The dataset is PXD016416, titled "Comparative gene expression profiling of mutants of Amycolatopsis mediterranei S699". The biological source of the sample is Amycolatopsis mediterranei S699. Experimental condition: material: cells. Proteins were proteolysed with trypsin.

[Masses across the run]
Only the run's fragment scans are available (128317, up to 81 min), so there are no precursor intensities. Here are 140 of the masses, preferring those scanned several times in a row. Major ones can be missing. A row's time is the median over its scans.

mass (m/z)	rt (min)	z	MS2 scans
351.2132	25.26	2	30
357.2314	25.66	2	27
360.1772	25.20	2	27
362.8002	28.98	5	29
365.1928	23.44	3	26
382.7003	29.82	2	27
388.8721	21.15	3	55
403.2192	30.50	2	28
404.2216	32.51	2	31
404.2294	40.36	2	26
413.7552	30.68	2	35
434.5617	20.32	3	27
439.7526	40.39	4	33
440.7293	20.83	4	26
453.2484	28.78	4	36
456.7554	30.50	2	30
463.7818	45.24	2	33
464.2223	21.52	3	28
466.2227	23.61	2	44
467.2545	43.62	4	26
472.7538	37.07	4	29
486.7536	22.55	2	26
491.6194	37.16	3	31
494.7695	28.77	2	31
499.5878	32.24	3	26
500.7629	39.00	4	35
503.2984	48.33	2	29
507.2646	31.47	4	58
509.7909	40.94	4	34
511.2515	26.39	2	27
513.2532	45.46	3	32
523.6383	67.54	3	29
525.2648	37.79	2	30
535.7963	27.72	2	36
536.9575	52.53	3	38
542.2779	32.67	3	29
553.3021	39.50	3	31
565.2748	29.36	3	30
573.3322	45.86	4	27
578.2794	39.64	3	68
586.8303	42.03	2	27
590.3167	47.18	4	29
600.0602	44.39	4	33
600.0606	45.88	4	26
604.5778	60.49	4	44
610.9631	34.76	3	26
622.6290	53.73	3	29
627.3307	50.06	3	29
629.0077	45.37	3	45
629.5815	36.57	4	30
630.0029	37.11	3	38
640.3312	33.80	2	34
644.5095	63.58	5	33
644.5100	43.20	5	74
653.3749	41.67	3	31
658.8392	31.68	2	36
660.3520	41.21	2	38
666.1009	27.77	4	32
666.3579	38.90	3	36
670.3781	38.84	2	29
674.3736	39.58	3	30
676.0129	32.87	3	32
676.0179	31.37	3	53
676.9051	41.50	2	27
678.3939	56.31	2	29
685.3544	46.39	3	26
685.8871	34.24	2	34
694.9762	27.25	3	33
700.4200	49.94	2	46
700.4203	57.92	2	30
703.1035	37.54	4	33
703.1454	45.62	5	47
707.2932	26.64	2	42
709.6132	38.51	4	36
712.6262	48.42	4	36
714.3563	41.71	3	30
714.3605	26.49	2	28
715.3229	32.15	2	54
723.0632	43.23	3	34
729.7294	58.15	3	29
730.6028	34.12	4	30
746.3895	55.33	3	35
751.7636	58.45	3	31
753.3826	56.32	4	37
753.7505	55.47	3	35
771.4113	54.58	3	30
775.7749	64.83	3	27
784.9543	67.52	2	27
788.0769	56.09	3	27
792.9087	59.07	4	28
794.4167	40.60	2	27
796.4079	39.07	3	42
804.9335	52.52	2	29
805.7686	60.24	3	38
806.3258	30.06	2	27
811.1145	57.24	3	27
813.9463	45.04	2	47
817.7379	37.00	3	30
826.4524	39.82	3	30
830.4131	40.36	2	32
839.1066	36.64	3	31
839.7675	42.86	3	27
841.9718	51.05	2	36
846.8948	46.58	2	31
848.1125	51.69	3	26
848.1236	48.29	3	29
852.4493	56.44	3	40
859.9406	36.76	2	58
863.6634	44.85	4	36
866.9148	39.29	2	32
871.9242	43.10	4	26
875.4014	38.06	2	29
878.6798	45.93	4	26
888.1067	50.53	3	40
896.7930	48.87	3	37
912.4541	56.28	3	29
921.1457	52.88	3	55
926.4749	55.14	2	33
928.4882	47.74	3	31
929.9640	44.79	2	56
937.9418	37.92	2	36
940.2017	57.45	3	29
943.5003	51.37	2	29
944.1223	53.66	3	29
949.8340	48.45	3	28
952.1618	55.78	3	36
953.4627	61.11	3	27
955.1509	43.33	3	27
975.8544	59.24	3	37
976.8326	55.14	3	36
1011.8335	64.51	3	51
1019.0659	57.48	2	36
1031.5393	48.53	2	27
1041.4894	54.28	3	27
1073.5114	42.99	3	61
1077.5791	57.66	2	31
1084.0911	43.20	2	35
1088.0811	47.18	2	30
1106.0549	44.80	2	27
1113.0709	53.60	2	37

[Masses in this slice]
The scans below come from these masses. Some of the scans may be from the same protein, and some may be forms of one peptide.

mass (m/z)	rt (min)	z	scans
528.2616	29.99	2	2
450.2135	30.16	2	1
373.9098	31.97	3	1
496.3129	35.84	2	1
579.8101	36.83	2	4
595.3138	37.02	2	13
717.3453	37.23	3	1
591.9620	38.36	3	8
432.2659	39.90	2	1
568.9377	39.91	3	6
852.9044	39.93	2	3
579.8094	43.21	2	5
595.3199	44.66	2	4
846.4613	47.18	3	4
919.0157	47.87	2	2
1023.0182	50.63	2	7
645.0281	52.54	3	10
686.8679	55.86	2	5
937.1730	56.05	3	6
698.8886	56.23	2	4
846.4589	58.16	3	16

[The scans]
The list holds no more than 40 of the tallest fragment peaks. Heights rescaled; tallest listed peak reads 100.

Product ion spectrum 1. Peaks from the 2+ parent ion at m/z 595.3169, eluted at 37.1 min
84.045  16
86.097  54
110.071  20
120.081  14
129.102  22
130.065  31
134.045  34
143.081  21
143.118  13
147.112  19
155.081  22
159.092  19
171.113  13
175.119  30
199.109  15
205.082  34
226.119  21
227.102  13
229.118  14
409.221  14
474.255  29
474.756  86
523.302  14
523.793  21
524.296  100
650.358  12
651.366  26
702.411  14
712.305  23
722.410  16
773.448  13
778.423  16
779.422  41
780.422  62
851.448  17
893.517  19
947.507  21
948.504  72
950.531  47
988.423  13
Peak annotations: y1 +R 175.119, y3 +AY 409.221, y5 +QL 650.358, y6 +Q 778.423, y9++ +PGL 523.302, Q-NH3 immonium 84.045, L/I immonium 86.097
Best match: SGPGLQQLAYR
Confidence in the match: 90%
Competing matches: nothing close
Protein: Methylmalonyl-CoA epimerase (RAM_08010, A0A9R0NT12)

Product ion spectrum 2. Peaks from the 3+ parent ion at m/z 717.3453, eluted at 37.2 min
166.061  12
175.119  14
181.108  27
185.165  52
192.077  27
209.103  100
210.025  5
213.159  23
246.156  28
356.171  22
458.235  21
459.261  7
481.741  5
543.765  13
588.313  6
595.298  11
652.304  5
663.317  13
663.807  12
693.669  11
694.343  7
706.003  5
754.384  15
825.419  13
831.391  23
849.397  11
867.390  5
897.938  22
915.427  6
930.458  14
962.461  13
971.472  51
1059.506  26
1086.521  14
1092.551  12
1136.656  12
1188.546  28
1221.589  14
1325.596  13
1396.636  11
Peak annotations: y1 +R 175.119, y4 +QGV 459.261, y5 +E 588.313, y7 +NE 831.391, y8 +V 930.458, y9 +E 1059.506, y10 +E 1188.546, y11 +H 1325.596, y11++ 663.317, y12 +A 1396.636, y16++ 897.938, y17++ +F 971.472, y18+++ +H 693.669, b2 +AH 209.103, b3 +F 356.171, b7 754.384, b8 +A 825.419, b9++ +H 481.741, y17-H2O++ 962.461, a2 181.108
Best match: AHFGLEVAHEEVNEEQGVR
Confidence in the match: 99%
Competing matches: nothing close
Protein: Methylmalonyl-CoA epimerase (RAM_08010, A0A9R0NT12)

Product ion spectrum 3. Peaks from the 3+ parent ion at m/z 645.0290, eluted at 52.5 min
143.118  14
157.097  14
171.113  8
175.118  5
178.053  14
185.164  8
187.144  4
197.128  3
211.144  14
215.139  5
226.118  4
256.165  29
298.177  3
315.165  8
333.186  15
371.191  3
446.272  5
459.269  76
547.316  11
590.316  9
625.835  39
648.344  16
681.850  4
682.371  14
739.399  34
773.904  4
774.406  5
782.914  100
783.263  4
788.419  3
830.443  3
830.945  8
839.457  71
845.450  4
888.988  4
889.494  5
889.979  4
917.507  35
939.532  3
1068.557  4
Peak annotations: y1 +R 175.118, y3 +TG 333.186, y6 +PAF 648.344, y8++ +IR 459.269, y10++ +FD 590.316, y11++ +A 625.835, y12++ +I 682.371, y13++ +N 739.399, y14++ +S 782.914, y15++ +L 839.457, y16++ +V 888.988, y17++ +G 917.507, b2 +VG 157.097, b3 +V 256.165, y14-H2O++ 773.904, y14-NH3++ 774.406, y15-H2O++ 830.443, y15-NH3++ 830.945, internal LSN 315.165, y16++ isotope 889.494
Best match: VGVLSNIAFDIRPAFTGR
Confidence in the match: 99%
Competing matches: nothing close
Protein: Hydrolase (RAM_44560, A0A9R0UDR1)

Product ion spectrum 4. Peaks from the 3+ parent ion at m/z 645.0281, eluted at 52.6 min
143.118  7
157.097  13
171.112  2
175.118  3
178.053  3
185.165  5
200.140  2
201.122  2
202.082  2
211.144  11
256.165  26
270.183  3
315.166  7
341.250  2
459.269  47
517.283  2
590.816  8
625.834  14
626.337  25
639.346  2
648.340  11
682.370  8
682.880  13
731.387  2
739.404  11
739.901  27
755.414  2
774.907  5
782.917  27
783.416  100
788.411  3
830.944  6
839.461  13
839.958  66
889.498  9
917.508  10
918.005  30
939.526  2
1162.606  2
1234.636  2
Same precursor as scan 3 and at about the same time. The peaks in common include scan 3's y6, y8++, y11++, y12++, y13++, y14++, y15++ and y17++.
Peak annotations: y1 +R 175.118, y6 648.340, y8++ +IR 459.269, y11++ +AFD 625.834, y12++ +I 682.370, y13++ +N 739.404, y14++ +S 782.917, y15++ +L 839.461, y17++ +GV 917.508, b2 +VG 157.097, b3 +V 256.165, y10-NH3 1162.606, y15-NH3++ 830.944, b13-H2O++ 682.880, parent-NH3+++ 639.346, internal GVL 270.183, internal LSN 315.166
Best match: VGVLSNIAFDIRPAFTGR
Confidence in the match: 99%
Competing matches: nothing close
Protein: Hydrolase (RAM_44560, A0A9R0UDR1)

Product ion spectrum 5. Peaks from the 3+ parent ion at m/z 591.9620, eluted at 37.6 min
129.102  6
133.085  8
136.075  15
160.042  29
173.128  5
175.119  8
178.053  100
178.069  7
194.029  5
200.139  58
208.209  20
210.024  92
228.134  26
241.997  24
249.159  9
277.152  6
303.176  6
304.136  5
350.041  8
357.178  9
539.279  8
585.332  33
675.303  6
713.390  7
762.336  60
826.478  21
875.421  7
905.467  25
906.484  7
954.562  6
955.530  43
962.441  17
Peak annotations: no assignments
Best match: unknown

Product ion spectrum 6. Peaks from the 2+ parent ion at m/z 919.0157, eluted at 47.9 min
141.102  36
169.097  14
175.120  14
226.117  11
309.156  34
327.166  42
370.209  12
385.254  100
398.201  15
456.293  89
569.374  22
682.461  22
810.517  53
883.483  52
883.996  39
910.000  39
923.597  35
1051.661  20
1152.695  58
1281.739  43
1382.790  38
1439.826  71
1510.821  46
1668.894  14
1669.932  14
Peak annotations: y1 +R 175.120, y3 +PL 385.254, y4 +A 456.293, y5 +L 569.374, y6 +L 682.461, y7 +Q 810.517, y8 +I 923.597, y9 +Q 1051.661, y10 +T 1152.695, y11 +E 1281.739, y12 +T 1382.790, y13 +G 1439.826, y17++ 883.483, b2 +AP 169.097, b3 +G 226.117, b4 +T 327.166, b5 +A 398.201, b4-H2O 309.156, a2 141.102, a5 370.209, parent-H2O++ 910.000
Best match: APGTAGTETQIQLLAPLR
Confidence in the match: 99%
Competing matches: nothing close
Protein: Methylmalonyl-CoA epimerase (RAM_08010, A0A9R0NT12)

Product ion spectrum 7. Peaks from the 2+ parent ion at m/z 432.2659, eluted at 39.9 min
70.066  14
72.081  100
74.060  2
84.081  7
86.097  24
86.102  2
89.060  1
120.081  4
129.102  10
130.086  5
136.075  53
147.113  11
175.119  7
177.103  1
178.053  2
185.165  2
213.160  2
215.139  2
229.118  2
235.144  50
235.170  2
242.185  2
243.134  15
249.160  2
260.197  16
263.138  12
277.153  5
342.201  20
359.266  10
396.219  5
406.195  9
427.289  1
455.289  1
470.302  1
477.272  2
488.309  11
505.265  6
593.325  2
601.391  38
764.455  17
Peak annotations: y1 +K 147.113, y2 +L 260.197, y3 +V 359.266, y4 +E 488.309, y5 +L 601.391, y6 +Y 764.455, b2 +VY 263.138, b4 +LE 505.265, y1-H2O 129.102, y1-NH3 130.086, y2-H2O 242.185, y4-H2O 470.302, a2 235.144, a4 477.272, internal VL-CO 185.165, internal VL 213.160, internal LE-CO 215.139, internal EV 229.118, internal LE 243.134, internal YL-CO 249.160, internal YL 277.153, internal LEV 342.201, internal YLE 406.195, internal LEVL 455.289, V immonium 72.081, K-NH3 immonium 84.081, L/I immonium 86.097, Y immonium 136.075
Best match: VYLEVLK
Confidence in the match: 99%
Competing matches: nothing close
Protein: Hydrolase (RAM_44560, A0A9R0UDR1)

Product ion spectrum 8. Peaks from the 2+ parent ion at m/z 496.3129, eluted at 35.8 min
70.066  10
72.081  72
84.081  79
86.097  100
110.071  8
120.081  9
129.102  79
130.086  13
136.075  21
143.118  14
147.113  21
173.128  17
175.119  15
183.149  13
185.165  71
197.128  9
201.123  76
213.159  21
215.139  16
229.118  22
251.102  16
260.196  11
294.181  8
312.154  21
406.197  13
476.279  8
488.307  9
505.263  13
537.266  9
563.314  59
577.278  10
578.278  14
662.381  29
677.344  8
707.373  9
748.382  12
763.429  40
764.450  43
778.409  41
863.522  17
Against scan 7, the neutral mass is about 128.09 Da heavier. The peaks in common include scan 7's y1, y2, y4 and y6.
Peak annotations: y1 +K 147.113, y2 +L 260.196, y4 +EV 488.307, y6 +YL 764.450, y7 +V 863.522, y1-H2O 129.102, y1-NH3 130.086, internal YLE 406.197, internal VYLE 505.263, V immonium 72.081, K-NH3 immonium 84.081, L/I immonium 86.097, Y immonium 136.075
Best match: KVYLEVLK
Confidence in the match: 99%
Competing matches: nothing close
Protein: Hydrolase (RAM_44560, A0A9R0UDR1)

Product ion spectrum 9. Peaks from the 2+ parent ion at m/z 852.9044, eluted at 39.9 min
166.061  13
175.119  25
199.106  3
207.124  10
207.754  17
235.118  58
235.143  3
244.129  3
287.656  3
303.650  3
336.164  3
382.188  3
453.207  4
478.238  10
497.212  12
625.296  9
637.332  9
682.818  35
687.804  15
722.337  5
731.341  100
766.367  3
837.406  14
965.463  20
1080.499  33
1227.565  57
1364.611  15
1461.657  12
Peak annotations: y1 +R 175.119, y3 +YD 453.207, y5 +AL 637.332, y6 +E 766.367, y7 +A 837.406, y8 +Q 965.463, y9 +D 1080.499, y10 +F 1227.565, y11 +H 1364.611, y11++ 682.818, y12 +P 1461.657, y12++ 731.341, b3 +SGV 244.129, b5 +PH 478.238, b7-H2O 722.337, internal PH-CO 207.124, internal PH 235.118, internal PHF 382.188, internal PHFD 497.212
Best match: SGVPHFDQAEALYDR
Confidence in the match: 99%
Competing matches: nothing close
Protein: Hydrolase (RAM_44560, A0A9R0UDR1)

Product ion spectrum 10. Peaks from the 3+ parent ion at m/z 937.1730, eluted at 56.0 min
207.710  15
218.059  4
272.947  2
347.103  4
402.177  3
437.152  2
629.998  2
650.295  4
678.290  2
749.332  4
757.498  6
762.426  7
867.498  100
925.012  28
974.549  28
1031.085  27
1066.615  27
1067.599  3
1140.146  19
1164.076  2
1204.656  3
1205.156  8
Peak annotations: y7 757.498, y14++ 762.426, y16++ +PL 867.498, y17++ +D 925.012, y18++ +V 974.549, y19++ +L 1031.085, y20++ +A 1066.615, y21++ +F 1140.146, y22++ +E 1204.656, b4 402.177, b6 +EF 678.290, b7 +A 749.332, a6 650.295, internal GC(cam) 218.059, internal GC(cam)E 347.103, internal C(cam)EF 437.152, y22++ isotope 1205.156
Best match: ALGC(cam)EFALVDPLPTAERPDALLTALR
Confidence in the match: 90%
Competing matches: nothing close
Protein: Hydrolase (RAM_44560, A0A9R0UDR1)

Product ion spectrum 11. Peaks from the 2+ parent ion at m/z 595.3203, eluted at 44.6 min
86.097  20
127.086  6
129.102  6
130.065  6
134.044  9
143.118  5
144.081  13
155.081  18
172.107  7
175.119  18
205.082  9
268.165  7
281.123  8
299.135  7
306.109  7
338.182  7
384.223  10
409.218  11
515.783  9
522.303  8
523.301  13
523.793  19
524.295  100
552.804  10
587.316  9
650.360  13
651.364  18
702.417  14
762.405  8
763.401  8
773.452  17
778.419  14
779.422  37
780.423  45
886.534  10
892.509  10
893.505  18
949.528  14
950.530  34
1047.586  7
The same precursor as scan 1, but 8 min later. Shared peaks include that scan's y1, y3, y5 and y6.
Peak annotations: y1 +R 175.119, y2 +Y 338.182, y3 +A 409.218, y4 +L 522.303, y5 +Q 650.360, y6 +Q 778.419, b4 299.135, b4-H2O 281.123, internal PGL 268.165, L/I immonium 86.097
Best match: SGPGLQQLAYR
Confidence in the match: 99%
Competing matches: nothing close
Protein: Methylmalonyl-CoA epimerase (RAM_08010, A0A9R0NT12)

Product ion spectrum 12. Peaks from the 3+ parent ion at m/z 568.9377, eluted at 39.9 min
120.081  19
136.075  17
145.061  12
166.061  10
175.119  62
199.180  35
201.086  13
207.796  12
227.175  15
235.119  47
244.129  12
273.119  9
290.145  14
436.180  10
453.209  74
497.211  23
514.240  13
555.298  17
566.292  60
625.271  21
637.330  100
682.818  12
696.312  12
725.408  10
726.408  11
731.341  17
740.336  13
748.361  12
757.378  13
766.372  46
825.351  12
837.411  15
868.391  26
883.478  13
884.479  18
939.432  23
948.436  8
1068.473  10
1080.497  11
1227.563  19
The same neutral mass as scan 9, at another charge and at about the same time. Shared peaks include scan 9's y3, y5, y6, y7, y9, y10, y11++ and y12++.
Peak annotations: y1 +R 175.119, y2 +D 290.145, y3 +Y 453.209, y4 +L 566.292, y5 +A 637.330, y6 +E 766.372, y7 +A 837.411, y9 +DQ 1080.497, y10 +F 1227.563, y11++ +H 682.818, y12++ +P 731.341, b2 +SG 145.061, b3 +V 244.129, b7 740.336, b8 +Q 868.391, b9 +A 939.432, b10 +E 1068.473, y2-NH3 273.119, y3-NH3 436.180, y6-H2O 748.361, y8-NH3 948.436, internal AE 201.086, internal PH 235.119, internal PHFD 497.211, internal PHFDQ 625.271, internal PHFDQA 696.312, F immonium 120.081, Y immonium 136.075
Best match: SGVPHFDQAEALYDR
Confidence in the match: 99%
Competing matches: nothing close
Protein: Hydrolase (RAM_44560, A0A9R0UDR1)

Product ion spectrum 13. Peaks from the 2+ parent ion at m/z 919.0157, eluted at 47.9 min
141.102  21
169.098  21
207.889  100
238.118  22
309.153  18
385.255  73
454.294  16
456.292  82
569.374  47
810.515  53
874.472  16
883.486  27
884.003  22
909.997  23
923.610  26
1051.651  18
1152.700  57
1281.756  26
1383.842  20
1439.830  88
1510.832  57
Same precursor as scan 6 and at about the same time. Shared peaks include scan 6's y5, y7, y8, y9, y10, y11, y13 and y17++.
Peak annotations: y3 +PLR 385.255, y4 +A 456.292, y5 +L 569.374, y7 +QL 810.515, y8 +I 923.610, y9 +Q 1051.651, y10 +T 1152.700, y11 +E 1281.756, y13 +GT 1439.830, y14 +A 1510.832, y17++ +PGT 883.486, b2 +AP 169.098, y17-H2O++ 874.472, b4-H2O 309.153, a2 141.102, parent-H2O++ 909.997
Best match: APGTAGTETQIQLLAPLR
Confidence in the match: 99%
Competing matches: nothing close
Protein: Methylmalonyl-CoA epimerase (RAM_08010, A0A9R0NT12)

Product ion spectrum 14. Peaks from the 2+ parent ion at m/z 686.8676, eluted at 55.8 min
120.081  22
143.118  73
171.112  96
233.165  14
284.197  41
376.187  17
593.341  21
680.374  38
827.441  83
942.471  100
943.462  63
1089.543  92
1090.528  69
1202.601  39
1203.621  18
Peak annotations: y5 593.341, y6 +S 680.374, y7 +F 827.441, y8 +D 942.471, y9 +F 1089.543, b2 +AV 171.112, b3 +L 284.197, a2 143.118, internal LFD 376.187, F immonium 120.081
Best match: AVLFDFSGTLFR
Confidence in the match: 99%
Competing matches: nothing close
Protein: Hydrolase (RAM_44560, A0A9R0UDR1)

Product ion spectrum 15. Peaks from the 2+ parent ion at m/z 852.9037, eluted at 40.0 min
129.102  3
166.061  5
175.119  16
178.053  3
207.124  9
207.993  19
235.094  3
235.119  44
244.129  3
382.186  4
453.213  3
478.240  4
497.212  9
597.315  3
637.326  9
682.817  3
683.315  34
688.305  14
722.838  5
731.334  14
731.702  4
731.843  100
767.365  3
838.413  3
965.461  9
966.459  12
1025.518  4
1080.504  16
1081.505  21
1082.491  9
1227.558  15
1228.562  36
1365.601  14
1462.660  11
Same precursor as scan 9 and at about the same time. Shared peaks include that scan's y1, y3, y5, y8, y9, y10, y11++ and y12++.
Peak annotations: y1 +R 175.119, y3 +YD 453.213, y5 +AL 637.326, y8 +QAE 965.461, y9 +D 1080.504, y10 +F 1227.558, y11++ +H 682.817, y12++ +P 731.334, b3 +SGV 244.129, b5 +PH 478.240, y12-NH3++ 722.838, internal PHF 382.186, internal PHFD 497.212, y9 isotope 1081.505
Best match: SGVPHFDQAEALYDR
Confidence in the match: 99%
Competing matches: nothing close
Protein: Hydrolase (RAM_44560, A0A9R0UDR1)

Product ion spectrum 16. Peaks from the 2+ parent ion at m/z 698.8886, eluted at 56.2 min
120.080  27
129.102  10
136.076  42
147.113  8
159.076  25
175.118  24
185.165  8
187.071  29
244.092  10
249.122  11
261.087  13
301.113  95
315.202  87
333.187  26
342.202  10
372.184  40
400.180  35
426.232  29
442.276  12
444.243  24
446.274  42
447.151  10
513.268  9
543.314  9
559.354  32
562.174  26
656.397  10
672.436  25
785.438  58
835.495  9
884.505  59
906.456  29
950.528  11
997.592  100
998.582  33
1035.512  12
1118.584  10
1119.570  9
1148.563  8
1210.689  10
Peak annotations: y1 +K 147.113, y3 +PA 315.202, y4 +E 444.243, y5 +V 543.314, y6 +L 656.397, y7 +E 785.438, y8 +V 884.505, y9 +L 997.592, y12 +GGV 1210.689, b2 +DA 187.071, b3 +G 244.092, b4 +G 301.113, b5 +V 400.180, b6 +L 513.268, y1-H2O 129.102, y4-H2O 426.232, a2 159.076, a5 372.184, internal LVE 342.202
Best match: DAGGVLVELVEPAK
Confidence in the match: 99%
Competing matches: nothing close
Protein: Methylmalonyl-CoA epimerase (RAM_08010, A0A9R0NT12)

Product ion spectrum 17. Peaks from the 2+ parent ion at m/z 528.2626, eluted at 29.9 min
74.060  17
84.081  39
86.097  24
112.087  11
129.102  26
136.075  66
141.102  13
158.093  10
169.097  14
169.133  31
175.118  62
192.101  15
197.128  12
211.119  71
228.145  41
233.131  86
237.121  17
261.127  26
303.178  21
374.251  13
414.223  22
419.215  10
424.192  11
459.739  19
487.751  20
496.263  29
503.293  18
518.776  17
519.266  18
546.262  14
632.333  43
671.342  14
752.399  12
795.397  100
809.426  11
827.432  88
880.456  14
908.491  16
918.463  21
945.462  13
Peak annotations: y1 +R 175.118, y3 +AK 374.251, y4 +E 503.293, y5 +E 632.333, y6 +Y 795.397, y7 +L 908.491, b2 +M(ox)L 261.127, b3 +Y 424.192, y1-NH3 158.093, b2-CH4SO 197.128, a2 233.131, parent-CH4SO++ 496.263, parent-H2O++ 519.266, K-NH3 immonium 84.081, L/I immonium 86.097, R-NH3 immonium 112.087, Y immonium 136.075
Best match: M(ox)LYEEAKR
Confidence in the match: 99%
Competing matches: nothing close
Protein: Methylmalonyl-CoA epimerase (RAM_08010, A0A9R0NT12)
Probably co-isolated: ARPALGGEGAR (2+), giving b2 228.145, y3 303.178, y6 546.262, b8 752.399, b9 809.426, y9 827.432

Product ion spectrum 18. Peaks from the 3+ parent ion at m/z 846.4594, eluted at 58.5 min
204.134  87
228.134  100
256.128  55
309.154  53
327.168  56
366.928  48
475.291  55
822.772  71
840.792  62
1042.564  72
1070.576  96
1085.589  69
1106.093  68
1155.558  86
Peak annotations: y2 +GK 204.134, y5 +SAI 475.291, y10 1085.589, y20++ 1070.576, y21++ +A 1106.093, y24+++ +PGT 822.772, b4 327.168, b12 1155.558, b4-H2O 309.154, parent-NH3+++ 840.792, internal PGT 256.128
Best match: APGTAGTETQIQLLAPLREDSAIGK
Confidence in the match: 90%
Competing matches: nothing close
Protein: Methylmalonyl-CoA epimerase (RAM_08010, A0A9R0NT12)

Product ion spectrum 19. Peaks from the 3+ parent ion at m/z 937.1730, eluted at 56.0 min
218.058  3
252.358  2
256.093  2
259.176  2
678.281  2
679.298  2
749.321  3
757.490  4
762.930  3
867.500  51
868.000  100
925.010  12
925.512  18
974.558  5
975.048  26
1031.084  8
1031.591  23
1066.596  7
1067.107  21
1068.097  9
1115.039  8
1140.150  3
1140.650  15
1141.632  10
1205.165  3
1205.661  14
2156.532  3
Same precursor as scan 10 and at about the same time. Shared peaks include scan 10's b7, y7, y16++, y17++, y18++, y19++, y20++ and y21++.
Peak annotations: y7 757.490, y16++ 867.500, y17++ +D 925.010, y18++ +V 974.558, y19++ +L 1031.084, y20++ +A 1066.596, y21++ +F 1140.150, b6 678.281, b7 +A 749.321, y16++ isotope 868.000, y17++ isotope 925.512
Best match: ALGC(cam)EFALVDPLPTAERPDALLTALR
Confidence in the match: 90%
Competing matches: nothing close
Protein: Hydrolase (RAM_44560, A0A9R0UDR1)

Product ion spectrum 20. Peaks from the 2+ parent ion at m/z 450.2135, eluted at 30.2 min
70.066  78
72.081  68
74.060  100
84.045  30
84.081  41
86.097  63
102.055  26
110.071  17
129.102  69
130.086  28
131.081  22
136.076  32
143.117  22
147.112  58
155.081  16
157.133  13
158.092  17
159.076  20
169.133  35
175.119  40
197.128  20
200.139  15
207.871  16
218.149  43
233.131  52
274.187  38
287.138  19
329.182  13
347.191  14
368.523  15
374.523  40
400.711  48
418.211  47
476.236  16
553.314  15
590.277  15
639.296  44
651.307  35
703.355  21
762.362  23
Against scan 17, this peptide measures about 156.10 Da lighter. Shifted by that mass: scan 17's y3 to 218.149 (y2 here), y4 to 347.191 (y3 here), y5 to 476.236 (y4 here), y6 to 639.296 (y5 here).
Peak annotations: y1 +K 147.112, y2 +A 218.149, y3 +E 347.191, y4 +E 476.236, y5 +Y 639.296, y1-H2O 129.102, y1-NH3 130.086, y2-H2O 200.139, y3-H2O 329.182, b2-CH4SO 197.128, a2 233.131, parent-CH4SO++ 418.211, E-H2O immonium 84.045, K-NH3 immonium 84.081, L/I immonium 86.097, E immonium 102.055, Y immonium 136.076
Best match: M(ox)LYEEAK
Confidence in the match: 99%
Competing matches: nothing close
Protein: Methylmalonyl-CoA epimerase (RAM_08010, A0A9R0NT12)

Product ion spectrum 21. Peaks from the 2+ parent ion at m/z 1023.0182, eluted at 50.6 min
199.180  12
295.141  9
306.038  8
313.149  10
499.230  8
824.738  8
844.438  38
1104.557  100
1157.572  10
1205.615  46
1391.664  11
Peak annotations: y8 844.438, y10 +PY 1104.557, y11 +T 1205.615, y12 +W 1391.664, a2 199.180, internal PSQ-H2O 295.141, internal PSQ 313.149, internal PSQW 499.230
Best match: LIDPSQWTPYPDTEAALK
Confidence in the match: 60%
Competing matches: nothing close
Protein: Hydrolase (RAM_44560, A0A9R0UDR1), if the peptide is right

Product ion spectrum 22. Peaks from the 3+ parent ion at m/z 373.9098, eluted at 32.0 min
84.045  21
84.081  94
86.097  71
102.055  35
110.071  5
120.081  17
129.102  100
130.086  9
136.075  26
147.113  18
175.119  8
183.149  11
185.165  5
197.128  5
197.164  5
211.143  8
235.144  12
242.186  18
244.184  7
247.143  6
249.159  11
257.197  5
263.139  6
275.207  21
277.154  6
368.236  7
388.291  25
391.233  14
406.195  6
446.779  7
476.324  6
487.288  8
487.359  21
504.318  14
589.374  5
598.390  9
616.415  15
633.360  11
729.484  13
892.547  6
Relative to scan 8, this peptide measures about 128.10 Da heavier. Shared peaks include scan 8's y1. Moved by the same mass: that scan's y2 to 388.291 (y3 here), y6 to 892.547 (y7 here).
Peak annotations: y1 +K 147.113, y2 +K 275.207, y3 +L 388.291, y4 +V 487.359, y4++ 244.184, y6 +LE 729.484, y7 +Y 892.547, y7++ 446.779, b3 +KVY 391.233, b4 +L 504.318, b5 +E 633.360, y1-H2O 129.102, y1-NH3 130.086, y2-H2O 257.197, y5-H2O 598.390, b2-NH3 211.143, b4-NH3 487.288, a4 476.324, parent-NH3+++ 368.236, internal VY-CO 235.144, internal LK 242.186, internal YL-CO 249.159, internal VY 263.139, internal YL 277.154, internal YLE 406.195, E-H2O immonium 84.045, K-NH3 immonium 84.081, L/I immonium 86.097, E immonium 102.055, Y immonium 136.075
Best match: KVYLEVLKK
Confidence in the match: 99%
Competing matches: nothing close
Protein: Hydrolase (RAM_44560, A0A9R0UDR1)

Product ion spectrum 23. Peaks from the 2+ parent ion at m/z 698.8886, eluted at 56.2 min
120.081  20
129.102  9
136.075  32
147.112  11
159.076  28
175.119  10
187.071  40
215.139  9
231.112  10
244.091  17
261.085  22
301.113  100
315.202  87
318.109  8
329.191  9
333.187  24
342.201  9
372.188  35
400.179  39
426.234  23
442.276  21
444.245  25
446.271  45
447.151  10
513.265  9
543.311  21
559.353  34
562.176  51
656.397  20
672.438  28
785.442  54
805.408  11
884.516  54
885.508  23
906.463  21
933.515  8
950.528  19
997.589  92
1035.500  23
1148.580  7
The same precursor as scan 16 and at about the same time. The peaks in common include that scan's y1, y3, y4, y5, y6, y7, y8 and y9.
Peak annotations: y1 +K 147.112, y3 +PA 315.202, y4 +E 444.245, y5 +V 543.311, y6 +L 656.397, y7 +E 785.442, y8 +V 884.516, y9 +L 997.589, b2 +DA 187.071, b3 +G 244.091, b4 +G 301.113, b5 +V 400.179, b6 +L 513.265, y1-H2O 129.102, y4-H2O 426.234, a2 159.076, a5 372.188, internal LVE 342.201
Best match: DAGGVLVELVEPAK
Confidence in the match: 99%
Competing matches: nothing close
Protein: Methylmalonyl-CoA epimerase (RAM_08010, A0A9R0NT12)

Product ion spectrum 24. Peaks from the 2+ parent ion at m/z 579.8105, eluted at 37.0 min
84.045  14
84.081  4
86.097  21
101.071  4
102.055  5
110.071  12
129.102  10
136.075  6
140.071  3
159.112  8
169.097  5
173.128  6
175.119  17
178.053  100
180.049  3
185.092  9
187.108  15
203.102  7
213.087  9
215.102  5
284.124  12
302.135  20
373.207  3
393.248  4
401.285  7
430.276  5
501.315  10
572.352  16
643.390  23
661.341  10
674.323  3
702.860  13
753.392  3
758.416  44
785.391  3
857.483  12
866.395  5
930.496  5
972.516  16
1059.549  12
Peak annotations: y1 +R 175.119, y4 +AAL 430.276, y5 +A 501.315, y6 +A 572.352, y7 +A 643.390, y8 +D 758.416, y9 +V 857.483, y10 +D 972.516, y11 +S 1059.549, b2 +VS 187.108, b3 +D 302.135, b2-H2O 169.097, b3-H2O 284.124, a2 159.112, internal DV 215.102, L/I immonium 86.097
Best match: VSDVDAAAAALR
Confidence in the match: 99%
Competing matches: nothing close
Protein: Methylmalonyl-CoA epimerase (RAM_08010, A0A9R0NT12)

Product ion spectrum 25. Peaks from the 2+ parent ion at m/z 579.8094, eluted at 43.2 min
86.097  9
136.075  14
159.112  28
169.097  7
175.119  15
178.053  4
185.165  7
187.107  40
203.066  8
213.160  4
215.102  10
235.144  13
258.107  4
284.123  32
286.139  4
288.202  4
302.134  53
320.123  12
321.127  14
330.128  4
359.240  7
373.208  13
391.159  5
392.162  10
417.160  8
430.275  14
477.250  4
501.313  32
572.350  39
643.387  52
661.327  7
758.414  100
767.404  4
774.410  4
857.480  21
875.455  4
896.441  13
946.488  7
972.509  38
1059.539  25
The same precursor as scan 24, but 6 min later. The peaks in common include scan 24's y4, y5, y6, y7, y8, y9, y10 and y11.
Peak annotations: y1 +R 175.119, y2 +L 288.202, y3 +A 359.240, y4 +A 430.275, y5 +A 501.313, y6 +A 572.350, y7 +A 643.387, y8 +D 758.414, y9 +V 857.480, y10 +D 972.509, y11 +S 1059.539, b2 +VS 187.107, b3 +D 302.134, b2-H2O 169.097, b3-H2O 284.123, a2 159.112, internal SD 203.066, internal DV 215.102, internal DAA 258.107, internal VDA 286.139, internal DVD 330.128, internal SDVD 417.160, L/I immonium 86.097
Best match: VSDVDAAAAALR
Confidence in the match: 99%
Competing matches: nothing close
Protein: Methylmalonyl-CoA epimerase (RAM_08010, A0A9R0NT12)

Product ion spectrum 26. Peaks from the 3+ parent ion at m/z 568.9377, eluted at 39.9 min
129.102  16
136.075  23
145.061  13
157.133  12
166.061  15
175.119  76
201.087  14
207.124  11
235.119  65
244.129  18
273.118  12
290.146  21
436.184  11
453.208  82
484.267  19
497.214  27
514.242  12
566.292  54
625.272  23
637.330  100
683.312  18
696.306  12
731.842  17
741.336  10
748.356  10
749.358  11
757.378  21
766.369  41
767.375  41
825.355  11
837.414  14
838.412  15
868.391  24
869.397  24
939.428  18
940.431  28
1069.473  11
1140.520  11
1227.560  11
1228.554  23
The same precursor as scan 12 and at about the same time. The peaks in common include that scan's y1, y2, y3, y4, y5, y6, y7 and y10.
Peak annotations: y1 +R 175.119, y2 +D 290.146, y3 +Y 453.208, y4 +L 566.292, y5 +A 637.330, y6 +E 766.369, y7 +A 837.414, y10 +FDQ 1227.560, b2 +SG 145.061, b3 +V 244.129, b8 868.391, b9 +A 939.428, y2-NH3 273.118, y3-NH3 436.184, y6-H2O 748.356, internal AE 201.087, internal PH-CO 207.124, internal PH 235.119, internal PHFD 497.214, internal PHFDQ 625.272, internal PHFDQA 696.306, Y immonium 136.075, b8 isotope 869.397
Best match: SGVPHFDQAEALYDR
Confidence in the match: 99%
Competing matches: nothing close
Protein: Hydrolase (RAM_44560, A0A9R0UDR1)

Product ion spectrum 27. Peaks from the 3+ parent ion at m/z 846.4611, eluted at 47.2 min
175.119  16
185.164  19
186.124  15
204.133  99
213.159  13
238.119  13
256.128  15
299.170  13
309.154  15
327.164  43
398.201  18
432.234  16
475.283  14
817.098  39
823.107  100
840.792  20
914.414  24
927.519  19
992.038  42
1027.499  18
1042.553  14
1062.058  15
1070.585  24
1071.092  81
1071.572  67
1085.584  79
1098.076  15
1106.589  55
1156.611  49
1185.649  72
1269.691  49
Same precursor as scan 18, but 11 min earlier. The peaks in common include that scan's b4, y2, y5, y10 and y20++.
Peak annotations: y2 +GK 204.133, y5 +SAI 475.283, y10 1085.584, y11 +A 1156.611, y12 +L 1269.691, y20++ 1070.585, b4 327.164, b5 +A 398.201, b10 914.414, b11 +I 1027.499, y2-H2O 186.124, y20-NH3++ 1062.058, b4-H2O 309.154, a4 299.170, internal PGT-H2O 238.119, internal PGT 256.128
Best match: APGTAGTETQIQLLAPLREDSAIGK
Confidence in the match: 90%
Competing matches: nothing close
Protein: Methylmalonyl-CoA epimerase (RAM_08010, A0A9R0NT12)

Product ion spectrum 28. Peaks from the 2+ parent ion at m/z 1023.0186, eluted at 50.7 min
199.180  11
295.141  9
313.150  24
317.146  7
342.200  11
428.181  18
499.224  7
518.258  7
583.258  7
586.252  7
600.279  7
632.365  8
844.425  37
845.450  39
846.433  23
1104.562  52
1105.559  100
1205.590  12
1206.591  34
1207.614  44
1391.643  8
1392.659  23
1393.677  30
Peak annotations: y6 632.365, y8 +PD 844.425, y10 +PY 1104.562, y11 +T 1205.590, b3 +LID 342.200, a2 199.180, internal PSQ-H2O 295.141, internal PSQ 313.150, internal PSQW 499.224
Best match: LIDPSQWTPYPDTEAALK
Confidence in the match: 90%
Competing matches: nothing close
Protein: Hydrolase (RAM_44560, A0A9R0UDR1)

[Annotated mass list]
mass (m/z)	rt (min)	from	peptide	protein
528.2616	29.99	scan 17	M(ox)LYEEAKR	Methylmalonyl-CoA epimerase (A0A9R0NT12)
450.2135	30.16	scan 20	M(ox)LYEEAK	Methylmalonyl-CoA epimerase (A0A9R0NT12)
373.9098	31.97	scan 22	KVYLEVLKK	Hydrolase (A0A9R0UDR1)
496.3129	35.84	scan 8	KVYLEVLK	Hydrolase (A0A9R0UDR1)
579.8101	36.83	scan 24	VSDVDAAAAALR	Methylmalonyl-CoA epimerase (A0A9R0NT12)
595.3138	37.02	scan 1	SGPGLQQLAYR	Methylmalonyl-CoA epimerase (A0A9R0NT12)
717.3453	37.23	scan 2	AHFGLEVAHEEVNEEQGVR	Methylmalonyl-CoA epimerase (A0A9R0NT12)
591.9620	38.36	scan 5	unassigned	-
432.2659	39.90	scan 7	VYLEVLK	Hydrolase (A0A9R0UDR1)
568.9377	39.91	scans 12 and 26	SGVPHFDQAEALYDR	Hydrolase (A0A9R0UDR1)
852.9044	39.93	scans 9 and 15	SGVPHFDQAEALYDR	Hydrolase (A0A9R0UDR1)
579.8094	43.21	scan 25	VSDVDAAAAALR	Methylmalonyl-CoA epimerase (A0A9R0NT12)
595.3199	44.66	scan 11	SGPGLQQLAYR	Methylmalonyl-CoA epimerase (A0A9R0NT12)
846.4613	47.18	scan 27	APGTAGTETQIQLLAPLREDSAIGK	Methylmalonyl-CoA epimerase (A0A9R0NT12)
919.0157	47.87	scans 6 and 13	APGTAGTETQIQLLAPLR	Methylmalonyl-CoA epimerase (A0A9R0NT12)
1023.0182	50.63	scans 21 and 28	LIDPSQWTPYPDTEAALK	Hydrolase (A0A9R0UDR1)
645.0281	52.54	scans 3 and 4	VGVLSNIAFDIRPAFTGR	Hydrolase (A0A9R0UDR1)
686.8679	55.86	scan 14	AVLFDFSGTLFR	Hydrolase (A0A9R0UDR1)
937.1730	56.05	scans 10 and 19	ALGC(cam)EFALVDPLPTAERPDALLTALR	Hydrolase (A0A9R0UDR1)
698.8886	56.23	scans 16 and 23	DAGGVLVELVEPAK	Methylmalonyl-CoA epimerase (A0A9R0NT12)
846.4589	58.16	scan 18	APGTAGTETQIQLLAPLREDSAIGK	Methylmalonyl-CoA epimerase (A0A9R0NT12)

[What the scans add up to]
- Scans 1, 2, 6, 11, 13, 16, 17, 18, 20, 23, 24, 25 and 27: 8 peptides of Methylmalonyl-CoA epimerase (RAM_08010, A0A9R0NT12). These scans cover residues 31-49, 55-79, 84-106, 112-119 and 133-146 of its 151 residues.
- Scans 3, 4, 7, 8, 9, 10, 12, 14, 15, 19, 22, 26 and 28: 8 peptides of Hydrolase (RAM_44560, A0A9R0UDR1). These scans cover residues 5-16, 77-118, 127-144 and 198-223 of its 228 residues. Scan 21 may belong here too.